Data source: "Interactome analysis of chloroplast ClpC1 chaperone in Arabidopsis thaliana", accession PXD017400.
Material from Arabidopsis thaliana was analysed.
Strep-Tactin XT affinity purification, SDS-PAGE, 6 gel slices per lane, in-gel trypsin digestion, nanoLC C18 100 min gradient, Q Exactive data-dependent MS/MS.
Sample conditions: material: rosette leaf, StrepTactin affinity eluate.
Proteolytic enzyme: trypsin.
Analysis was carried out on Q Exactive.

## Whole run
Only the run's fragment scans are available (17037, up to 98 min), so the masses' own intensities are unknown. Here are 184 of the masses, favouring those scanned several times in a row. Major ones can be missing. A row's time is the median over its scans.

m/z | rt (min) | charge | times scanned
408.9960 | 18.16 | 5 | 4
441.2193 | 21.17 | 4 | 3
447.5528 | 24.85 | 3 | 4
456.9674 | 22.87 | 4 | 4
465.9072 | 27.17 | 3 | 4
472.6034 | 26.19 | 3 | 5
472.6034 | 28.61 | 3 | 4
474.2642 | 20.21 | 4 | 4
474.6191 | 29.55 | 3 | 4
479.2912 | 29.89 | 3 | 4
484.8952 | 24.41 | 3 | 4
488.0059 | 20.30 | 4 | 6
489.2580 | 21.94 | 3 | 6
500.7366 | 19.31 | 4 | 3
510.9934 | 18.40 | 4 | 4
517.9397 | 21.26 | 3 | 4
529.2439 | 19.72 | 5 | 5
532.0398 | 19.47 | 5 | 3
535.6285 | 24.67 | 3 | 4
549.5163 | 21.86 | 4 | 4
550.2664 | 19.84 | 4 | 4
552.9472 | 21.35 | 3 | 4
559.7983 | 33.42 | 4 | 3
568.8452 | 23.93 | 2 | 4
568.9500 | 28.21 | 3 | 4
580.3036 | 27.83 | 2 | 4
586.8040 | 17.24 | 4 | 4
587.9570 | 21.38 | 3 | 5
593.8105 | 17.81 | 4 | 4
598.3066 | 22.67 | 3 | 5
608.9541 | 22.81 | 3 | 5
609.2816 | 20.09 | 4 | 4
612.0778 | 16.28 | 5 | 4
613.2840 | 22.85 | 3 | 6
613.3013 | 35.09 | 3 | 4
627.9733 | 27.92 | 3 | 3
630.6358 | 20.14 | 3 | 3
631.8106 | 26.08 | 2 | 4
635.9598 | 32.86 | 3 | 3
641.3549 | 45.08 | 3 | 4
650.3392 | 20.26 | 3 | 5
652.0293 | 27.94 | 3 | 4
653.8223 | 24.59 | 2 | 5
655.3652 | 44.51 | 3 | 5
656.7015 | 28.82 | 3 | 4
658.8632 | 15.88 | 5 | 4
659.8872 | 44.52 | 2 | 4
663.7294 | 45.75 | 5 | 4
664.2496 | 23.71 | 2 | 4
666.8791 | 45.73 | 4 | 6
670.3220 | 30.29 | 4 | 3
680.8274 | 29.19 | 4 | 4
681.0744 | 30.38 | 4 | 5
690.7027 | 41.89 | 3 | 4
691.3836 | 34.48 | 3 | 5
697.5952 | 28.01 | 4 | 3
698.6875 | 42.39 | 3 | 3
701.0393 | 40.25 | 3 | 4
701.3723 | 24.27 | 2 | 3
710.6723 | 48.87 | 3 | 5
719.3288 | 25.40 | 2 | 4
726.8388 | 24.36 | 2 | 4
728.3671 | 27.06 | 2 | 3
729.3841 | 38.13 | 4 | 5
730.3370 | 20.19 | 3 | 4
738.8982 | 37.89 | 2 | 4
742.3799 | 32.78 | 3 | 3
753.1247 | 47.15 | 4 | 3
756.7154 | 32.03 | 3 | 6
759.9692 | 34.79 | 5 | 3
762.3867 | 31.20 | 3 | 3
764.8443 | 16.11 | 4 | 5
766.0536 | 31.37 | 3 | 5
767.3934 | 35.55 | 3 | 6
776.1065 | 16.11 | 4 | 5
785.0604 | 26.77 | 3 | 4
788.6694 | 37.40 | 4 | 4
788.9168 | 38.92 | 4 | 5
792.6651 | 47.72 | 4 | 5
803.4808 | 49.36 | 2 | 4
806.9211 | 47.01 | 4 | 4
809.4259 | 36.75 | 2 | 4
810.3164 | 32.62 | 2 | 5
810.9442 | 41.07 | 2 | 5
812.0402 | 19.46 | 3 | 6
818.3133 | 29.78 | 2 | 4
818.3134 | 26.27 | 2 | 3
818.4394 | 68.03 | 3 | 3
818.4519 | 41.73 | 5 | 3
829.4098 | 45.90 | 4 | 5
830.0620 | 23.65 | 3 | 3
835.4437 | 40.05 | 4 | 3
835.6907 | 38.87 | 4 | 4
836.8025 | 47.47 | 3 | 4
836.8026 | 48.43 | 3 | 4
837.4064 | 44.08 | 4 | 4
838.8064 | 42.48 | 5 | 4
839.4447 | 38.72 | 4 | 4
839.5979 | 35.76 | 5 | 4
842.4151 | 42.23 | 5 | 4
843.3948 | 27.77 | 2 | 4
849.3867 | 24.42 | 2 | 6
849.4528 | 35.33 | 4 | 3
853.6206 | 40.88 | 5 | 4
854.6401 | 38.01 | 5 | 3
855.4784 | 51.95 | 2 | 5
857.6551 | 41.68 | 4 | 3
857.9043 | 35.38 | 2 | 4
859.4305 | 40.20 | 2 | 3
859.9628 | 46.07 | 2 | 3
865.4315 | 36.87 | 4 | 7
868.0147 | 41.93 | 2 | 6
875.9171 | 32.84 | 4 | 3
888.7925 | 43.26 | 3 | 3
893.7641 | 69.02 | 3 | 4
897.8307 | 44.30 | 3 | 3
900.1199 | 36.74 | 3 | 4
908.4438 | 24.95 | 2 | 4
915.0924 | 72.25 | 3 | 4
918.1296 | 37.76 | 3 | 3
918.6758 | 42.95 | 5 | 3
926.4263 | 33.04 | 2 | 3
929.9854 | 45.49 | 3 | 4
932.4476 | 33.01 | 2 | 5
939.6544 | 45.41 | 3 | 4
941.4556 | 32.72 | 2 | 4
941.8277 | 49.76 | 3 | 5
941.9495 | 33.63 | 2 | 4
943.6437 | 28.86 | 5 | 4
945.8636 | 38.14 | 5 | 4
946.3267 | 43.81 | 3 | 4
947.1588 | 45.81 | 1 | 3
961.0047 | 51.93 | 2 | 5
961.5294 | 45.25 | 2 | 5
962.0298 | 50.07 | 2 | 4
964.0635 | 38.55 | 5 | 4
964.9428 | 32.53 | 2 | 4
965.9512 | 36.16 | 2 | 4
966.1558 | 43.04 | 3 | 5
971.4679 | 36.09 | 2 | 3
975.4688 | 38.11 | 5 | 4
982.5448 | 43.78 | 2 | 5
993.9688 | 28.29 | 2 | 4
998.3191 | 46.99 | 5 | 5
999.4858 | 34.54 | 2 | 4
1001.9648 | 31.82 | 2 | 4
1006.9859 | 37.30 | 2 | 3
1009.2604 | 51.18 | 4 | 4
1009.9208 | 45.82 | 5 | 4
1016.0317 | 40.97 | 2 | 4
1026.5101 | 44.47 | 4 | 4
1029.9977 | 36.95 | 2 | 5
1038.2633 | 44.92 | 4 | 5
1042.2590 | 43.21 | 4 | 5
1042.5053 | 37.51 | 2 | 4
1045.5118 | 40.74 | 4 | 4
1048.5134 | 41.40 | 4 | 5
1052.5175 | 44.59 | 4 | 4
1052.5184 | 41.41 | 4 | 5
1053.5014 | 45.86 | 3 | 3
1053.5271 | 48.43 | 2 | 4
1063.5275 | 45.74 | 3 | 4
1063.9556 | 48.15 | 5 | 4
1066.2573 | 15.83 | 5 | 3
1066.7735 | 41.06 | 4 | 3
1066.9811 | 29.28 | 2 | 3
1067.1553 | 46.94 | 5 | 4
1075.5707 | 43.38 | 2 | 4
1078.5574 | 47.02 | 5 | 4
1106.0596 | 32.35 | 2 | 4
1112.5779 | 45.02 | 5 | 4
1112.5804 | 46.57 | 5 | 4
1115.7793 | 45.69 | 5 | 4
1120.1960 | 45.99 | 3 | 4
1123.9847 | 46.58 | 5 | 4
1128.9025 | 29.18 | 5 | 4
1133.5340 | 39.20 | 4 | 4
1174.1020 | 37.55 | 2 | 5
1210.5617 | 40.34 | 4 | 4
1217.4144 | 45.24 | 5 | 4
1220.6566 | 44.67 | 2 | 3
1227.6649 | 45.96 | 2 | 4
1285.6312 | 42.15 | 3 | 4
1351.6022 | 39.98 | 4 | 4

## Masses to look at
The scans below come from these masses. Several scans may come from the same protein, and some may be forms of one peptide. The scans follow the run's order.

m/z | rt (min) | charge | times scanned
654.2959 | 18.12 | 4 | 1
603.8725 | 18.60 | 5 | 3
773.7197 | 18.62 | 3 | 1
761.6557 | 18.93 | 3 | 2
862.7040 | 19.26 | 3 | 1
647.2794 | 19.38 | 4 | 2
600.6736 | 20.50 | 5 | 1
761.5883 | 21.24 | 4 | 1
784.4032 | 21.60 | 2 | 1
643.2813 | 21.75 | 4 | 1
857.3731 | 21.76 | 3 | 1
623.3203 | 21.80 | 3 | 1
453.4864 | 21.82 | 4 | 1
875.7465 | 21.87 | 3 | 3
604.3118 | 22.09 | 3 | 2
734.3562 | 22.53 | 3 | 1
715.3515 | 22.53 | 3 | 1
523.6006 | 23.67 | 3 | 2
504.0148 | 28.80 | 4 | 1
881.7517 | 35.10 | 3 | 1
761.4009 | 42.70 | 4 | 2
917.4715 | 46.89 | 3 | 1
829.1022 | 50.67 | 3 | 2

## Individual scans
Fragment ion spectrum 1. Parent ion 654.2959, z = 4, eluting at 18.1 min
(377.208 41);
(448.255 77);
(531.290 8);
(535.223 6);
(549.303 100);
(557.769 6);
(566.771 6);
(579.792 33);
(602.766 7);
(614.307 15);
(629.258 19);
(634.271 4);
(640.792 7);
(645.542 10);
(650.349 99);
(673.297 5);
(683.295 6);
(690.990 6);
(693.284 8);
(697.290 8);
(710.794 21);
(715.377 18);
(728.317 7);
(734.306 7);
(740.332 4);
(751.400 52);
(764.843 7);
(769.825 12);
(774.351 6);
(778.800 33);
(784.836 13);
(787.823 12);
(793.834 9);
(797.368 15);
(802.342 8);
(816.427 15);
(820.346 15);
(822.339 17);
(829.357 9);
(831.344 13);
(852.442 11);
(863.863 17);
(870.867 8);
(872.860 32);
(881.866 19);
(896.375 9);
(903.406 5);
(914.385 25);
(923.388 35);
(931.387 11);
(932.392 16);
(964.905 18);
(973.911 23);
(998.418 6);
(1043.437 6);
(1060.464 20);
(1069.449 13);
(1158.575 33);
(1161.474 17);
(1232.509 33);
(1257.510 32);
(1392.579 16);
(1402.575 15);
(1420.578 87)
Interpretation: GMATEEEDKEHYPGSTTTTTATTR
Assignment confidence: 90%
Peak annotations: 448.255 = y4, 549.303 = y5, 650.349 = y6, 751.400 = y7, 852.442 = y8, 1257.510 = b11, 629.258 = b11(2+), 1420.578 = b12, 710.794 = b12(2+), 787.823 = b14(2+), 831.344 = b15(2+), 881.866 = b16(2+), 932.392 = b17(2+), 531.290 = y5-H2O, 1402.575 = b12-H2O, 822.339 = b15-H2O(2+), 872.860 = b16-H2O(2+), 923.388 = b17-H2O(2+), 973.911 = b18-H2O(2+), 1161.474 = b22-NH3(2+), 1392.579 = a12

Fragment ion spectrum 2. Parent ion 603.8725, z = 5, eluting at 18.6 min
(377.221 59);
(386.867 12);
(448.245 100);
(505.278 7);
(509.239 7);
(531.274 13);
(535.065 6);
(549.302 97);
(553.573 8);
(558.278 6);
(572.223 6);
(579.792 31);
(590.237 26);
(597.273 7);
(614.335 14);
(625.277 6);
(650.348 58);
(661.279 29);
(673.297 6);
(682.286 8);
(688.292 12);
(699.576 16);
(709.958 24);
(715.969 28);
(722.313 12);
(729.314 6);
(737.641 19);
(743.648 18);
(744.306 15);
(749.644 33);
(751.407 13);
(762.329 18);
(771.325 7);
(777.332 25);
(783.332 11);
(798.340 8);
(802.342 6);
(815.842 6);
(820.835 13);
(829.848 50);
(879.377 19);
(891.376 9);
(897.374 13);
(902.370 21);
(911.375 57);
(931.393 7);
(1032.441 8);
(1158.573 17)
Against scan 1, the neutral mass is about 401.17 Da heavier. The peaks in common include that scan's y4, y5, y6 and y7. Shifted by that mass, divided by the ion's charge: that scan's b11(2+) to 829.848 (b14(2+) here), b12(2+) to 911.375 (b15(2+) here).
Interpretation: HTFGM[Oxidation]ATEEEDKEHYPGSTTTTTATTR
Assignment confidence: 90%
Peak annotations: 377.221 = y3, 448.245 = y4, 549.302 = y5, 650.348 = y6, 751.407 = y7, 590.237 = b5, 661.279 = b6, 762.329 = b7, 891.376 = b8, 829.848 = b14(2+), 553.573 = b14(3+), 911.375 = b15(2+), 688.292 = b18(3+), 572.223 = b5-H2O, 744.306 = b7-H2O, 820.835 = b14-H2O(2+), 902.370 = b15-H2O(2+)

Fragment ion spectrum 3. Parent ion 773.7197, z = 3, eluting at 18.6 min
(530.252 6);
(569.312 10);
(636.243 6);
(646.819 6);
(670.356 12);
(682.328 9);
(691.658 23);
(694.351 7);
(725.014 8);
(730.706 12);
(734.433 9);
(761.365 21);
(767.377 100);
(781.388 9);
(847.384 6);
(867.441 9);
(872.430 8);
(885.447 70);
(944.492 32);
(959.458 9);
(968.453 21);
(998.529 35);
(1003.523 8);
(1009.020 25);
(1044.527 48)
Interpretation: ETAEAGRDKTGGFLSQTGEHVK via the M+1 peak
Assignment confidence: 90%
Peak annotations: 569.312 = y5, 670.356 = y6, 885.447 = y8, 998.529 = y9, 944.492 = y18(2+), 1009.020 = y19(2+), 1044.527 = y20(2+), 530.252 = b10(2+), 968.453 = b19(2+), 781.388 = y7-NH3, 867.441 = y8-H2O, 959.458 = b19-H2O(2+), 767.377 = precursor-H2O(3+)

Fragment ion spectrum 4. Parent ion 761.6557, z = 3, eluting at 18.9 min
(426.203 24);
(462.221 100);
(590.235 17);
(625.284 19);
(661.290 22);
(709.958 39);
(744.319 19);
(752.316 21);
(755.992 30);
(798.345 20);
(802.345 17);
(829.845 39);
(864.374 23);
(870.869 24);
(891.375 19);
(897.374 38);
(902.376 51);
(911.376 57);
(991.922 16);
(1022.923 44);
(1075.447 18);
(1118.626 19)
Compared with scan 2, the neutral mass is about 732.38 Da lighter. Shared peaks include scan 2's b5, b8, b14(2+) and b15(2+).
Interpretation: HTFGM[Oxidation]ATEEEDKEHYPGSTT
Assignment confidence: 90%
Peak annotations: 462.221 = y5, 625.284 = y6, 1022.923 = y18(2+), 590.235 = b5, 891.375 = b8, 829.845 = b14(2+), 911.376 = b15(2+), 744.319 = b7-H2O, 752.316 = b13-H2O(2+), 902.376 = b15-H2O(2+)

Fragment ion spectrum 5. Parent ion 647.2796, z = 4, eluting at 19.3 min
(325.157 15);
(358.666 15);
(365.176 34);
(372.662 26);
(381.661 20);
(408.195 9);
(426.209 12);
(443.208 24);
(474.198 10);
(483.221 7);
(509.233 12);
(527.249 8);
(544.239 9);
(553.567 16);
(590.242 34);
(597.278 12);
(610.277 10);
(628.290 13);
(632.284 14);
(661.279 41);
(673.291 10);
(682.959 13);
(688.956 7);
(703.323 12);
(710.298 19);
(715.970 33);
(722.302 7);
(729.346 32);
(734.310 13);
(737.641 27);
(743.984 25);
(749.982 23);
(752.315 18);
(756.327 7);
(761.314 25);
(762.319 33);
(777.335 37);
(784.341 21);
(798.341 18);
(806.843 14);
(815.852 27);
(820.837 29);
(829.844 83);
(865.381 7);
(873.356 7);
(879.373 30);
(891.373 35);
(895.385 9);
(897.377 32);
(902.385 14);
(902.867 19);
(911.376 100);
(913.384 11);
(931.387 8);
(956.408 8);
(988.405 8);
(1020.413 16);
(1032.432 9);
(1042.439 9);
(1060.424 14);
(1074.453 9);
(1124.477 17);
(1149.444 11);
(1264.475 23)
Relative to scan 4, the neutral mass is about 303.14 Da heavier. Recurring here: that scan's b5, b8, b14(2+) and b15(2+).
Interpretation: HTFGM[Oxidation]ATEEEDKEHYPGSTTTTT
Assignment confidence: 99%
Peak annotations: 734.310 = y20(3+), 443.208 = b4, 590.242 = b5, 661.279 = b6, 762.319 = b7, 381.661 = b7(2+), 891.373 = b8, 1020.413 = b9, 1149.444 = b10, 1264.475 = b11, 761.314 = b13(2+), 829.844 = b14(2+), 553.567 = b14(3+), 911.376 = b15(2+), 988.405 = b17(2+), 597.278 = b6-CH4SO, 372.662 = b7-H2O(2+), 873.356 = b8-H2O, 956.408 = b9-CH4SO, 752.315 = b13-H2O(2+), 820.837 = b14-H2O(2+), 902.385 = b15-H2O(2+), 902.867 = b15-NH3(2+), 1124.477 = b20-NH3(2+)

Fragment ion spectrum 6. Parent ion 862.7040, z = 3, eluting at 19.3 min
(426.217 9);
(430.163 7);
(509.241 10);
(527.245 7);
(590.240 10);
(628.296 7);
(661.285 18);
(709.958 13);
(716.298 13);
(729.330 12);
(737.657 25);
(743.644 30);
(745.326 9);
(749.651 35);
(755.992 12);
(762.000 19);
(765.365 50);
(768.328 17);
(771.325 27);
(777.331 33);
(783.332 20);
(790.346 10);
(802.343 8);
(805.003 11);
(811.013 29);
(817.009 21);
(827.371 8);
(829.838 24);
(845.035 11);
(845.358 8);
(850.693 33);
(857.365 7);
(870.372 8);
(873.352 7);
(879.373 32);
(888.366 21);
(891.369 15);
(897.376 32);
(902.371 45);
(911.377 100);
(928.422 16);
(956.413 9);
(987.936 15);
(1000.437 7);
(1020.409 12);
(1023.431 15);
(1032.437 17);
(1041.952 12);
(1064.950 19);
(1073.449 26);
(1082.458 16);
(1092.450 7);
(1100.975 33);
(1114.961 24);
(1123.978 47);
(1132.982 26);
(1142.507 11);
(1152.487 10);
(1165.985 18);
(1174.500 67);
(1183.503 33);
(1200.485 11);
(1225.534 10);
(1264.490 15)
The same neutral mass as scan 5, in a different charge state and at about the same time. Recurring here: that scan's b5, b6, b8, b9, b11, b14(2+) and b15(2+).
Interpretation: HTFGM[Oxidation]ATEEEDKEHYPGSTTTTT
Assignment confidence: 99%
Peak annotations: 765.365 = y8, 928.422 = y9, 1100.975 = y20(2+), 1174.500 = y21(2+), 783.332 = y21(3+), 590.240 = b5, 661.285 = b6, 891.369 = b8, 1020.409 = b9, 1264.490 = b11, 829.838 = b14(2+), 911.377 = b15(2+), 1082.458 = b19(2+), 1132.982 = b20(2+), 1183.503 = b21(2+), 1092.450 = y20-NH3(2+), 1142.507 = y21-CH4SO(2+), 1165.985 = y21-NH3(2+), 827.371 = b8-CH4SO, 873.352 = b8-H2O, 956.413 = b9-CH4SO, 1200.485 = b11-CH4SO, 902.371 = b15-H2O(2+), 1023.431 = b18-NH3(2+), 1073.449 = b19-H2O(2+), 1123.978 = b20-H2O(2+)

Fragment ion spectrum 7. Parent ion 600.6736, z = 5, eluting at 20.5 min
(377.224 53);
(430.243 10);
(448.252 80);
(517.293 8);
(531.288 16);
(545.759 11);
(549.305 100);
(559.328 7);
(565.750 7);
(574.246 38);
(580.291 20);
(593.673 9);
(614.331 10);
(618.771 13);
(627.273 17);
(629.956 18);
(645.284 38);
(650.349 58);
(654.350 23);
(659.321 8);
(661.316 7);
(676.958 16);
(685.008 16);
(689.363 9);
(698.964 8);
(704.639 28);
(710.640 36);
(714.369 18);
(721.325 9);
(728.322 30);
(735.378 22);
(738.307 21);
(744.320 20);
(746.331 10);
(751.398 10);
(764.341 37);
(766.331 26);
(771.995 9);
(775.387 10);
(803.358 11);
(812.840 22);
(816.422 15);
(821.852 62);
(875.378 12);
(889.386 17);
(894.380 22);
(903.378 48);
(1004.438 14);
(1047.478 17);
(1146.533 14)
Relative to scan 2, this peptide measures about 15.99 Da lighter. Shared peaks include that scan's y4, y5, y6 and y7. Shifted by that mass, divided by the ion's charge: scan 2's b5 to 574.246, b6 to 645.284, b7 to 746.331, b8 to 875.378, b14(2+) to 821.852.
Interpretation: HTFGMATEEEDKEHYPGSTTTTTATTR
Assignment confidence: 90%
Peak annotations: 448.252 = y4, 549.305 = y5, 650.349 = y6, 751.398 = y7, 574.246 = b5, 645.284 = b6, 746.331 = b7, 875.378 = b8, 821.852 = b14(2+), 903.378 = b15(2+), 430.243 = y4-H2O, 531.288 = y5-H2O, 627.273 = b6-H2O, 728.322 = b7-H2O, 812.840 = b14-H2O(2+), 894.380 = b15-H2O(2+)

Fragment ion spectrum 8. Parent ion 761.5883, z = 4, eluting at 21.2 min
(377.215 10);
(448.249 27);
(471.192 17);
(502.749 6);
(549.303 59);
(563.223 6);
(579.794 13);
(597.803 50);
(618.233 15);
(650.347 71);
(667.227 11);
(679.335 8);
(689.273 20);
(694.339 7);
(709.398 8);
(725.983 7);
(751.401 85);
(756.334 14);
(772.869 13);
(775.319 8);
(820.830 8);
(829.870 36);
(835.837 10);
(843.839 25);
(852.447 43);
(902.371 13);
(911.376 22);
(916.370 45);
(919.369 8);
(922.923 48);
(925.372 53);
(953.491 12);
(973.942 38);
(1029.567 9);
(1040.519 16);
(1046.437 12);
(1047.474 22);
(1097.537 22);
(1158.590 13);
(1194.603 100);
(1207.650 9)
Against scan 2, this peptide measures about 28.00 Da heavier. The peaks in common include scan 2's y3, y4, y5, y6 and y7. Shifted by that mass, divided by the ion's charge: that scan's b5 to 618.233, b6 to 689.273, b8 to 919.369, b14(2+) to 843.839, b15(2+) to 925.372.
Interpretation: [Formyl]-HTFGM[Oxidation]ATEEEDKEHYPGSTTTTTATTR
Assignment confidence: 75%
Close rivals: HT[Formyl]FGM[Oxidation]ATEEEDKEHYPGSTTTTTATTR - 15%
The site of the modification is ambiguous.
Peak annotations (top candidate): 377.215 = y3, 448.249 = y4, 549.303 = y5, 650.347 = y6, 751.401 = y7, 852.447 = y8, 953.491 = y9, 1040.519 = y10, 1097.537 = y11, 1194.603 = y12, 597.803 = y12(2+), 679.335 = y13(2+), 471.192 = b4, 618.233 = b5, 689.273 = b6, 919.369 = b8, 775.319 = b13(2+), 843.839 = b14(2+), 925.372 = b15(2+), 916.370 = b15-H2O(2+)

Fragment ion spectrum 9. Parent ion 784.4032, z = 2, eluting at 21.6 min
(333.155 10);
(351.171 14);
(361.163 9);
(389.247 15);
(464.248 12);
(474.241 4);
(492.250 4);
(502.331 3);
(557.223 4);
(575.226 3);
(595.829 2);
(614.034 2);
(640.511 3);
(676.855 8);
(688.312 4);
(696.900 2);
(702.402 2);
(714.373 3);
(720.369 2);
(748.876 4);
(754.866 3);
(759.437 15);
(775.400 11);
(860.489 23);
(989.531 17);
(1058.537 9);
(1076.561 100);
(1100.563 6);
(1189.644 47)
Interpretation: AGSYLSETGEAIKNK
Assignment confidence: 99%
Peak annotations: 389.247 = y3, 502.331 = y4, 702.402 = y6, 759.437 = y7, 860.489 = y8, 989.531 = y9, 1076.561 = y10, 1189.644 = y11, 676.855 = y12(2+), 720.369 = y13(2+), 748.876 = y14(2+), 492.250 = b5, 1058.537 = y10-H2O, 474.241 = b5-H2O, 464.248 = a5, 775.400 = precursor-H2O(2+)

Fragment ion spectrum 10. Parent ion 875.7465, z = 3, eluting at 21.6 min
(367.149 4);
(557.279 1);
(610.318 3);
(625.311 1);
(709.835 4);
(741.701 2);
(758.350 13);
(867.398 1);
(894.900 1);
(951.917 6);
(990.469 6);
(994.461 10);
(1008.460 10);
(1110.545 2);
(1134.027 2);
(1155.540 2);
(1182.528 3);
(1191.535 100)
Interpretation: [Acetyl]-ASSDERPGAYPARDGSENLPPGDPK
Assignment confidence: 90%
Peak annotations: 610.318 = y6, 1110.545 = y11, 758.350 = b14(2+), 894.900 = b17(2+), 951.917 = b18(2+), 1008.460 = b19(2+), 1134.027 = b22(2+), 1191.535 = b23(2+), 1182.528 = b23-H2O(2+)

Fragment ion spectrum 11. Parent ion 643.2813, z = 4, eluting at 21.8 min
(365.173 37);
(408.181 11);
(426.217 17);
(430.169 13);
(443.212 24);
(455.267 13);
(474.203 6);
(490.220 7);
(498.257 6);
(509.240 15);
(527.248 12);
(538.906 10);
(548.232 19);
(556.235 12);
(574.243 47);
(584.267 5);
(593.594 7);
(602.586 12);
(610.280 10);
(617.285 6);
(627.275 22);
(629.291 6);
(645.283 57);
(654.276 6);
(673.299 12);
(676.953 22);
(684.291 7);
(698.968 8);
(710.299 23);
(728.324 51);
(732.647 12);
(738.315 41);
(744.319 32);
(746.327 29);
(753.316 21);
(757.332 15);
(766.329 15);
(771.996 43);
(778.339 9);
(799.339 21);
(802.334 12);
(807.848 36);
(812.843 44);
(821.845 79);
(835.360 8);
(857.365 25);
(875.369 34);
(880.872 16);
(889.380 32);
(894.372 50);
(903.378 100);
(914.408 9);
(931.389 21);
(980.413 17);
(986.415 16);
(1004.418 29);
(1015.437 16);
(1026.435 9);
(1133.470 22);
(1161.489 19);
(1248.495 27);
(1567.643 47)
Against scan 5, the neutral mass is about 15.99 Da lighter. Moved by the same mass: scan 5's b5 to 574.243, b6 to 645.283, b7 to 746.327, b8 to 875.369, b9 to 1004.418.
Interpretation: HTFGMATEEEDKEHYPGSTTTTT
Assignment confidence: 99%
Peak annotations: 574.243 = b5, 645.283 = b6, 746.327 = b7, 875.369 = b8, 1004.418 = b9, 1133.470 = b10, 1248.495 = b11, 753.316 = b13(2+), 821.845 = b14(2+), 548.232 = b14(3+), 903.378 = b15(2+), 602.586 = b15(3+), 980.413 = b17(2+), 556.235 = b5-H2O, 627.275 = b6-H2O, 728.324 = b7-H2O, 857.365 = b8-H2O, 986.415 = b9-H2O, 744.319 = b13-H2O(2+), 812.843 = b14-H2O(2+), 894.372 = b15-H2O(2+), 617.285 = a6

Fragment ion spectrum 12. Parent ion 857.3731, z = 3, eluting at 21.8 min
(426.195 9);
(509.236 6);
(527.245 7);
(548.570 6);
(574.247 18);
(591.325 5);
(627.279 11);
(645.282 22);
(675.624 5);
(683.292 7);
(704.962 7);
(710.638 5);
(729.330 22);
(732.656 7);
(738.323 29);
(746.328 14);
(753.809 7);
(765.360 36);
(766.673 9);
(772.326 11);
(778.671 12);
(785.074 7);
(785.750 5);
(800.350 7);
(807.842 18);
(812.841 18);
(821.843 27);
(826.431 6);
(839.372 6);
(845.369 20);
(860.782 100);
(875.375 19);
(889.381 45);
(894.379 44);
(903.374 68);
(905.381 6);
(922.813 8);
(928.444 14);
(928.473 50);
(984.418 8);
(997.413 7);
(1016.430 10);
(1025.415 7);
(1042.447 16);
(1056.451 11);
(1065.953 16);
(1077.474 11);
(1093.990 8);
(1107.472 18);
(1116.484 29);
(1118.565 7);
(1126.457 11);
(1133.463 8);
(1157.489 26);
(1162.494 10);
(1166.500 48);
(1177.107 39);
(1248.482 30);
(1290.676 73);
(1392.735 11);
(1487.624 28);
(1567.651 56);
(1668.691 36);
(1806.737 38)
The same neutral mass as scan 11, at another charge and at about the same time. Recurring here: scan 11's b5, b6, b7, b8, b10, b11, b14(2+) and b15(2+).
Interpretation: HTFGMATEEEDKEHYPGSTTTTT
Assignment confidence: 90%
Peak annotations: 765.360 = y8, 1166.500 = y21(2+), 574.247 = b5, 645.282 = b6, 746.328 = b7, 875.375 = b8, 1133.463 = b10, 1248.482 = b11, 821.843 = b14(2+), 903.374 = b15(2+), 839.372 = y15-H2O(2+), 1157.489 = y21-H2O(2+), 1487.624 = b13-H2O, 812.841 = b14-H2O(2+), 894.379 = b15-H2O(2+)

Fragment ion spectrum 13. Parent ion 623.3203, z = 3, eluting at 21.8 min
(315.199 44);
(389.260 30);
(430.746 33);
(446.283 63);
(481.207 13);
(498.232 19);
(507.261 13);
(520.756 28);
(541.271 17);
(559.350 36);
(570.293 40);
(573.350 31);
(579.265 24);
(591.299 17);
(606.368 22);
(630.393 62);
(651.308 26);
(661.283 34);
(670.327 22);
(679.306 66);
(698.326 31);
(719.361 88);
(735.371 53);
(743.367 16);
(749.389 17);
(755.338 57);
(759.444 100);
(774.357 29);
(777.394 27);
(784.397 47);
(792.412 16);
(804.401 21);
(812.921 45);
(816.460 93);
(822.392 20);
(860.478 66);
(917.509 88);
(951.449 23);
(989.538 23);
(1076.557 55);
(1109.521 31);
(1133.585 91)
Interpretation: DKAGSYLSETGEAIK[Carbamidomethyl]NK
Assignment confidence: 60%
Close rivals: DKAGSYLSETGEAIKNK[Carbamidomethyl] - 10%
The site of the modification is ambiguous.
Peak annotations (top candidate): 559.350 = y4, 630.393 = y5, 759.444 = y6, 816.460 = y7, 917.509 = y8, 1133.585 = y10, 777.394 = y14(2+), 812.921 = y15(2+), 735.371 = b7, 822.392 = b8, 951.449 = b9, 1109.521 = b11, 804.401 = b15(2+)

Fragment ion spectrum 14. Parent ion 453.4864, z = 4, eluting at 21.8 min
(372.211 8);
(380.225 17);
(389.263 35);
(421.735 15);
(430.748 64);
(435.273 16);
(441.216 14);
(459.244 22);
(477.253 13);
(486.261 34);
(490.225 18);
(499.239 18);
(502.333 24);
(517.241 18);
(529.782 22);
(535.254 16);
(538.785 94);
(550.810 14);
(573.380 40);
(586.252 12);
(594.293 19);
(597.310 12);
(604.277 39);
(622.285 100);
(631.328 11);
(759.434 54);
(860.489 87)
Compared with scan 9, the neutral mass is about 243.12 Da heavier. The peaks in common include that scan's y4, y7 and y8.
Interpretation: DKAGSYLSETGEAIKNK
Assignment confidence: 90%
Peak annotations: 502.333 = y4, 573.380 = y5, 759.434 = y7, 380.225 = y7(2+), 860.489 = y8, 430.748 = y8(2+), 538.785 = y10(2+), 622.285 = b6, 421.735 = y8-H2O(2+), 486.261 = y9-H2O(2+), 529.782 = y10-H2O(2+), 441.216 = b5-H2O, 604.277 = b6-H2O, 594.293 = a6

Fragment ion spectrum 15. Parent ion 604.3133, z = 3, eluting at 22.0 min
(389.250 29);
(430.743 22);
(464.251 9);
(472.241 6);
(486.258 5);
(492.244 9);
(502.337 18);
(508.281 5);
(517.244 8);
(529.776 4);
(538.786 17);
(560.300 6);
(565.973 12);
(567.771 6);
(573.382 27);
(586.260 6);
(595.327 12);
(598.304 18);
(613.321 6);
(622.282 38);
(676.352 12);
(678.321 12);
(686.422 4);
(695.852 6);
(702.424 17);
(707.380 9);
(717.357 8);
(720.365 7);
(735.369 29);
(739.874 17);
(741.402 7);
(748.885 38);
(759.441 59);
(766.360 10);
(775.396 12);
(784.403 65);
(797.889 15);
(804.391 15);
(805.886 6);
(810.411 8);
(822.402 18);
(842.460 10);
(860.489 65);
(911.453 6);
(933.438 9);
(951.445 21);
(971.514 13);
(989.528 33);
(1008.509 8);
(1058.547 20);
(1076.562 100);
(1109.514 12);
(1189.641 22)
Same neutral mass as scan 14, at another charge and at about the same time. Recurring here: scan 14's b6, y4, y5, y7, y8, y8(2+) and y10(2+).
Interpretation: DKAGSYLSETGEAIKNK
Assignment confidence: 99%
Peak annotations: 389.250 = y3, 502.337 = y4, 573.382 = y5, 702.424 = y6, 759.441 = y7, 860.489 = y8, 430.743 = y8(2+), 989.528 = y9, 1076.562 = y10, 538.786 = y10(2+), 1189.641 = y11, 595.327 = y11(2+), 720.365 = y13(2+), 748.885 = y14(2+), 784.403 = y15(2+), 565.973 = y16(3+), 622.282 = b6, 735.369 = b7, 822.402 = b8, 951.445 = b9, 1109.514 = b11, 971.514 = y9-H2O, 486.258 = y9-H2O(2+), 1058.547 = y10-H2O, 529.776 = y10-H2O(2+), 739.874 = y14-H2O(2+), 775.396 = y15-H2O(2+), 717.357 = b7-H2O, 804.391 = b8-H2O, 933.438 = b9-H2O, 598.304 = precursor-H2O(3+)

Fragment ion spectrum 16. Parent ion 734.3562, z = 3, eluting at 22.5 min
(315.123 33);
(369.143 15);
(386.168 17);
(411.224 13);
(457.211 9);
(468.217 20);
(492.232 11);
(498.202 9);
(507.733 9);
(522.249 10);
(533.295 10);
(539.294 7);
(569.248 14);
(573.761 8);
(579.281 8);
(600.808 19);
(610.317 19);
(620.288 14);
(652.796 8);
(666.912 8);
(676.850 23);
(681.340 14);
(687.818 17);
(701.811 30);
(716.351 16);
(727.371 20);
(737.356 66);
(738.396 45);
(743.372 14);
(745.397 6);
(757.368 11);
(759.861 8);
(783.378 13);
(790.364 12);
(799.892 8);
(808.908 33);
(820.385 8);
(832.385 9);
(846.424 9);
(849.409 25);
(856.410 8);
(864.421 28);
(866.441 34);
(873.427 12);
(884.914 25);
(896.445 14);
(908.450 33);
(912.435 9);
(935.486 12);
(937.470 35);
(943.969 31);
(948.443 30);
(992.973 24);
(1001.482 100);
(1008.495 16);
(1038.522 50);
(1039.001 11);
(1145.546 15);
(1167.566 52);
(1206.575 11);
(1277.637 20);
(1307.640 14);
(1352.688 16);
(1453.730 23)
Interpretation: AQDAAQYTK[Carbamidomethyl]ETAQGAAQYTK
Assignment confidence: 75%
Close rivals: AQDAAQYTKE[Carbamidomethyl]TAQGAAQYTK - 15%
The site of the modification is ambiguous.
Peak annotations (top candidate): 411.224 = y3, 610.317 = y5, 866.441 = y8, 937.470 = y9, 1038.522 = y10, 1167.566 = y11, 1352.688 = y12, 676.850 = y12(2+), 1453.730 = y13, 727.371 = y13(2+), 808.908 = y14(2+), 908.450 = y16(2+), 943.969 = y17(2+), 1001.482 = y18(2+), 386.168 = b4, 457.211 = b5, 849.409 = y8-NH3, 799.892 = y14-H2O(2+), 864.421 = y15-NH3(2+), 992.973 = y18-NH3(2+), 369.143 = b4-NH3, 573.761 = b10-NH3(2+), 579.281 = YTK[Carbamidomethyl]E internal

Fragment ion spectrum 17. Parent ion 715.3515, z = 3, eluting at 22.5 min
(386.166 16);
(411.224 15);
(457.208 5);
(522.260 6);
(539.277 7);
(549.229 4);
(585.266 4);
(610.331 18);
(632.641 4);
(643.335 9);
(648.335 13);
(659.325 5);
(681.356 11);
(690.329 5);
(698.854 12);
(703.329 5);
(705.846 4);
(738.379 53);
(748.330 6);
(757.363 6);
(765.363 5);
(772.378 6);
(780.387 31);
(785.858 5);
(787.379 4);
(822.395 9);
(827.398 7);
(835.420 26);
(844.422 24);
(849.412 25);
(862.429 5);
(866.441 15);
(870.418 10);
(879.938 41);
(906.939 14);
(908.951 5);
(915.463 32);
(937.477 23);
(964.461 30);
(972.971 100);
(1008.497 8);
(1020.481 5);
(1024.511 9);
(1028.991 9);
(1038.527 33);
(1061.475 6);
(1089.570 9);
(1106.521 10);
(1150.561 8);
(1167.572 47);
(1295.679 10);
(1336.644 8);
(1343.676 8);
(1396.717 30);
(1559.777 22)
Interpretation: AQDAAQYTKETAQGAAQYTK
Assignment confidence: 99%
Peak annotations: 411.224 = y3, 539.277 = y4, 610.331 = y5, 681.356 = y6, 738.379 = y7, 866.441 = y8, 937.477 = y9, 1038.527 = y10, 1167.572 = y11, 1295.679 = y12, 648.335 = y12(2+), 1396.717 = y13, 698.854 = y13(2+), 1559.777 = y14, 780.387 = y14(2+), 844.422 = y15(2+), 879.938 = y16(2+), 915.463 = y17(2+), 972.971 = y18(2+), 386.166 = b4, 457.208 = b5, 585.266 = b6, 748.330 = b7, 1106.521 = b10, 522.260 = y4-NH3, 849.412 = y8-NH3, 835.420 = y15-H2O(2+), 906.939 = y17-NH3(2+), 964.461 = y18-NH3(2+)

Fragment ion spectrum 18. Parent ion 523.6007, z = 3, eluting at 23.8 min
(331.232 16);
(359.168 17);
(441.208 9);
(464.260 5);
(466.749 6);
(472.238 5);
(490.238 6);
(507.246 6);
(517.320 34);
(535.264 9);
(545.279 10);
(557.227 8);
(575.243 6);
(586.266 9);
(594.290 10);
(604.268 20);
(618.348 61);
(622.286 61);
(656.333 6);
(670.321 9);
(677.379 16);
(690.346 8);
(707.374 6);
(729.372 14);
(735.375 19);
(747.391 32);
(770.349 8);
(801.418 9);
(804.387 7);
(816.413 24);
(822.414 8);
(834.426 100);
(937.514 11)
Relative to scan 15, the neutral mass is about 242.14 Da lighter. The peaks in common include that scan's b6, b7 and b8. Moved by the same mass: scan 15's y8 to 618.348 (y6 here), y9 to 747.391 (y7 here), y10 to 834.426 (y8 here).
Interpretation: DKAGSYLSETGEAIK
Assignment confidence: 90%
Peak annotations: 331.232 = y3, 618.348 = y6, 747.391 = y7, 834.426 = y8, 622.286 = b6, 735.375 = b7, 822.414 = b8, 729.372 = y7-H2O, 816.413 = y8-H2O, 441.208 = b5-H2O, 604.268 = b6-H2O, 804.387 = b8-H2O, 594.290 = a6, 707.374 = a7

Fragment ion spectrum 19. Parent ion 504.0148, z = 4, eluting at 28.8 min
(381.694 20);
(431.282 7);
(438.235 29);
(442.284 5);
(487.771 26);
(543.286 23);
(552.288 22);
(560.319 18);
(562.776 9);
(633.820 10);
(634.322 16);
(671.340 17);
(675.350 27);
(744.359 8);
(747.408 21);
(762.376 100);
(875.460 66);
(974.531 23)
Interpretation: FKEISAAYEVLSDEQKR
Assignment confidence: 90%
Peak annotations: 560.319 = y4, 675.350 = y5, 762.376 = y6, 381.694 = y6(2+), 875.460 = y7, 438.235 = y7(2+), 974.531 = y8, 487.771 = y8(2+), 552.288 = y9(2+), 633.820 = y10(2+), 747.408 = b7, 543.286 = y4-NH3, 744.359 = y6-H2O, 634.322 = y10(2+) 13C

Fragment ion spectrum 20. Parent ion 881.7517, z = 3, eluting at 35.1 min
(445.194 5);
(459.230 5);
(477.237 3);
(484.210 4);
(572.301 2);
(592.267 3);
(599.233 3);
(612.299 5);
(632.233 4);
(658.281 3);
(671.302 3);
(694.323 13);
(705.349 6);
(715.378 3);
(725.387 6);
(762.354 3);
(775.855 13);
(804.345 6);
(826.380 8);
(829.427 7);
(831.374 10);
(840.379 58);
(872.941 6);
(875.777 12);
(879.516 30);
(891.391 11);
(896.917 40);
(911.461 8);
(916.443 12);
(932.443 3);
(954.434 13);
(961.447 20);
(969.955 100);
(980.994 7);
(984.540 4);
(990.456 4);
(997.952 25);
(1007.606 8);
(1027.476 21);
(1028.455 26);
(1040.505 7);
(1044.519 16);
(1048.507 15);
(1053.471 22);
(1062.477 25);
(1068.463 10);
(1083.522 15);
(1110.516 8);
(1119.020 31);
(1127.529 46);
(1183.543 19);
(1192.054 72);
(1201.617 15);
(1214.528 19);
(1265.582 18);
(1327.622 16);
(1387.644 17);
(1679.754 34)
Interpretation: LFESLDPEEQKLWHSHDYEIQ
Assignment confidence: 99%
Peak annotations: 804.345 = y6, 891.391 = y7, 1028.455 = y8, 1214.528 = y9, 1327.622 = y10, 969.955 = y15(2+), 1027.476 = y16(2+), 1127.529 = y18(2+), 1192.054 = y19(2+), 1265.582 = y20(2+), 477.237 = b4, 705.349 = b6, 715.378 = b12(2+), 961.447 = y15-NH3(2+), 459.230 = b4-H2O, 572.301 = b5-H2O, 911.461 = b15-H2O(2+), 1119.020 = b18-H2O(2+), 1183.543 = b19-H2O(2+), 445.194 = ESLD internal, 612.299 = PEEQK internal, 725.387 = PEEQKL internal

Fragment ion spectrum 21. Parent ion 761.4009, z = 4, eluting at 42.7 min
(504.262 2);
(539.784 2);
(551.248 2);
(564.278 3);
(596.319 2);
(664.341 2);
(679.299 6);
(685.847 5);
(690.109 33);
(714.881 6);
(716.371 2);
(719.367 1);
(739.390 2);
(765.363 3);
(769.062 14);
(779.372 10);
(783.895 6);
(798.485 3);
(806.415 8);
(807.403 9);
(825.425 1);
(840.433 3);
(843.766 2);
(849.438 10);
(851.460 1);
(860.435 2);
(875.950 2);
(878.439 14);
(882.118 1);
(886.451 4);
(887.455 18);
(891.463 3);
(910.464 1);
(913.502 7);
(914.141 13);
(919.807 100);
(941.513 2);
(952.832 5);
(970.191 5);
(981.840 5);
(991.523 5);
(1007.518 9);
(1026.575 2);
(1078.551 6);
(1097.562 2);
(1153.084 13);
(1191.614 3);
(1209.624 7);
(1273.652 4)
Interpretation: VSVPNQISAGERELLEELASLKDTSSNR
Assignment confidence: 99%
Peak annotations: 564.278 = y5, 679.299 = y6, 807.403 = y7, 1007.518 = y9, 504.262 = y9(2+), 1078.551 = y10, 539.784 = y10(2+), 1191.614 = y11, 596.319 = y11(2+), 716.371 = y19(3+), 1153.084 = y21(2+), 769.062 = y21(3+), 1209.624 = y22(2+), 1273.652 = y23(2+), 849.438 = y23(3+), 887.455 = y24(3+), 919.807 = y25(3+), 690.109 = y25(4+), 952.832 = y26(3+), 981.840 = y27(3+)

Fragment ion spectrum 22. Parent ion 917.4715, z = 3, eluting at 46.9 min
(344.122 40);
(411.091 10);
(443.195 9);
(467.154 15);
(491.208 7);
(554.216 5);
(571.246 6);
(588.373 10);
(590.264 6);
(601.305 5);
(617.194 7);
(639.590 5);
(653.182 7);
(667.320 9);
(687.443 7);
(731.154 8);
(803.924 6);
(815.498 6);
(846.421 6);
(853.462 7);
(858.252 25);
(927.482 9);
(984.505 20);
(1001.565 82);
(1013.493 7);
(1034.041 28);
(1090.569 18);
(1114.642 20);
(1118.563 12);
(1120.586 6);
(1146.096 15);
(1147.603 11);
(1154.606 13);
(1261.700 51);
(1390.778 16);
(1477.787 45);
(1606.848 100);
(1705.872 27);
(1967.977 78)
Interpretation: NNDVQLVDFVESEFLGEQVEAIKK
Assignment confidence: 99%
Peak annotations: 588.373 = y5, 687.443 = y6, 815.498 = y7, 1001.565 = y9, 1114.642 = y10, 1261.700 = y11, 1390.778 = y12, 1477.787 = y13, 1606.848 = y14, 803.924 = y14(2+), 1705.872 = y15, 853.462 = y15(2+), 1967.977 = y17, 984.505 = y17(2+), 1034.041 = y18(2+), 1090.569 = y19(2+), 1154.606 = y20(2+), 344.122 = b3, 443.195 = b4, 571.246 = b5, 1146.096 = y20-NH3(2+), 554.216 = b5-NH3

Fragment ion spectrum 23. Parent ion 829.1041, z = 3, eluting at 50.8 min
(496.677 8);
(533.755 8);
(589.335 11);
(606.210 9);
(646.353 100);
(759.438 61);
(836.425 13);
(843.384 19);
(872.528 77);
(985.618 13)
Interpretation: AEATDVANAVLDGSDAILLGAETLR
Assignment confidence: 90%
Peak annotations: 589.335 = y5, 646.353 = y6, 759.438 = y7, 872.528 = y8, 985.618 = y9, 843.384 = b9

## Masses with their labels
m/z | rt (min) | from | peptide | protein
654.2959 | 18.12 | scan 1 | GMATEEEDKEHYPGSTTTTTATTR | LEA29
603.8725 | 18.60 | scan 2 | HTFGM[Oxidation]ATEEEDKEHYPGSTTTTTATTR | LEA29
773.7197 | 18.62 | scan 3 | ETAEAGRDKTGGFLSQTGEHVK via the M+1 peak | LEA29
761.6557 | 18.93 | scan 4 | HTFGM[Oxidation]ATEEEDKEHYPGSTT | LEA29
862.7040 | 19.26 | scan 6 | HTFGM[Oxidation]ATEEEDKEHYPGSTTTTT | LEA29
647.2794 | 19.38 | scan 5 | HTFGM[Oxidation]ATEEEDKEHYPGSTTTTT | LEA29
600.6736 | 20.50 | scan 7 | HTFGMATEEEDKEHYPGSTTTTTATTR | LEA29
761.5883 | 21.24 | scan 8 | [Formyl]-HTFGM[Oxidation]ATEEEDKEHYPGSTTTTTATTR (site uncertain) | LEA29
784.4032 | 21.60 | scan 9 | AGSYLSETGEAIKNK | LEA29
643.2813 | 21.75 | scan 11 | HTFGMATEEEDKEHYPGSTTTTT | LEA29
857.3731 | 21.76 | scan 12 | HTFGMATEEEDKEHYPGSTTTTT | LEA29
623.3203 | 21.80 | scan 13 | DKAGSYLSETGEAIK[Carbamidomethyl]NK (uncertain) | LEA29, if the peptide is right
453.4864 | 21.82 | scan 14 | DKAGSYLSETGEAIKNK | LEA29
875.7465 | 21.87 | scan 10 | [Acetyl]-ASSDERPGAYPARDGSENLPPGDPK | OBAP2A
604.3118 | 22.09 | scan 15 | DKAGSYLSETGEAIKNK | LEA29
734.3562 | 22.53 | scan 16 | AQDAAQYTK[Carbamidomethyl]ETAQGAAQYTK (site uncertain) | LEA29
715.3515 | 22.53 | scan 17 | AQDAAQYTKETAQGAAQYTK | LEA29
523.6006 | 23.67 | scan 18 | DKAGSYLSETGEAIK | LEA29
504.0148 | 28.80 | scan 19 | FKEISAAYEVLSDEQKR | hypothetical protein (A0A7G2E8T0)
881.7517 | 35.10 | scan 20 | LFESLDPEEQKLWHSHDYEIQ | OBAP2A
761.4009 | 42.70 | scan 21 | VSVPNQISAGERELLEELASLKDTSSNR | hypothetical protein (A0A7G2E8T0)
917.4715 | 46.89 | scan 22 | NNDVQLVDFVESEFLGEQVEAIKK | FER2
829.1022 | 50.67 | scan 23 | AEATDVANAVLDGSDAILLGAETLR | Pyruvate kinase (Q94KE3)

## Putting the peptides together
- Scans 1, 2, 3, 4, 5, 6, 7, 8, 9, 11, 12, 14, 15, 16, 17 and 18: 9 peptides of Late embryogenesis abundant protein 29 (LEA29, Q9LW12). These scans cover residues 117-175 and 187-213 of its 225 residues. Scan 13 may belong here too.
- Scans 10 and 20: 2 peptides of Oil body-associated protein 2A (OBAP2A, Q941A4). These scans cover residues 2-26 and 106-126 of its 247 residues.
- Scans 19 and 21: 2 peptides of hypothetical protein (AT9943_LOCUS5972, A0A7G2E8T0). These scans cover residues 121-137 and 415-442 of its 505 residues.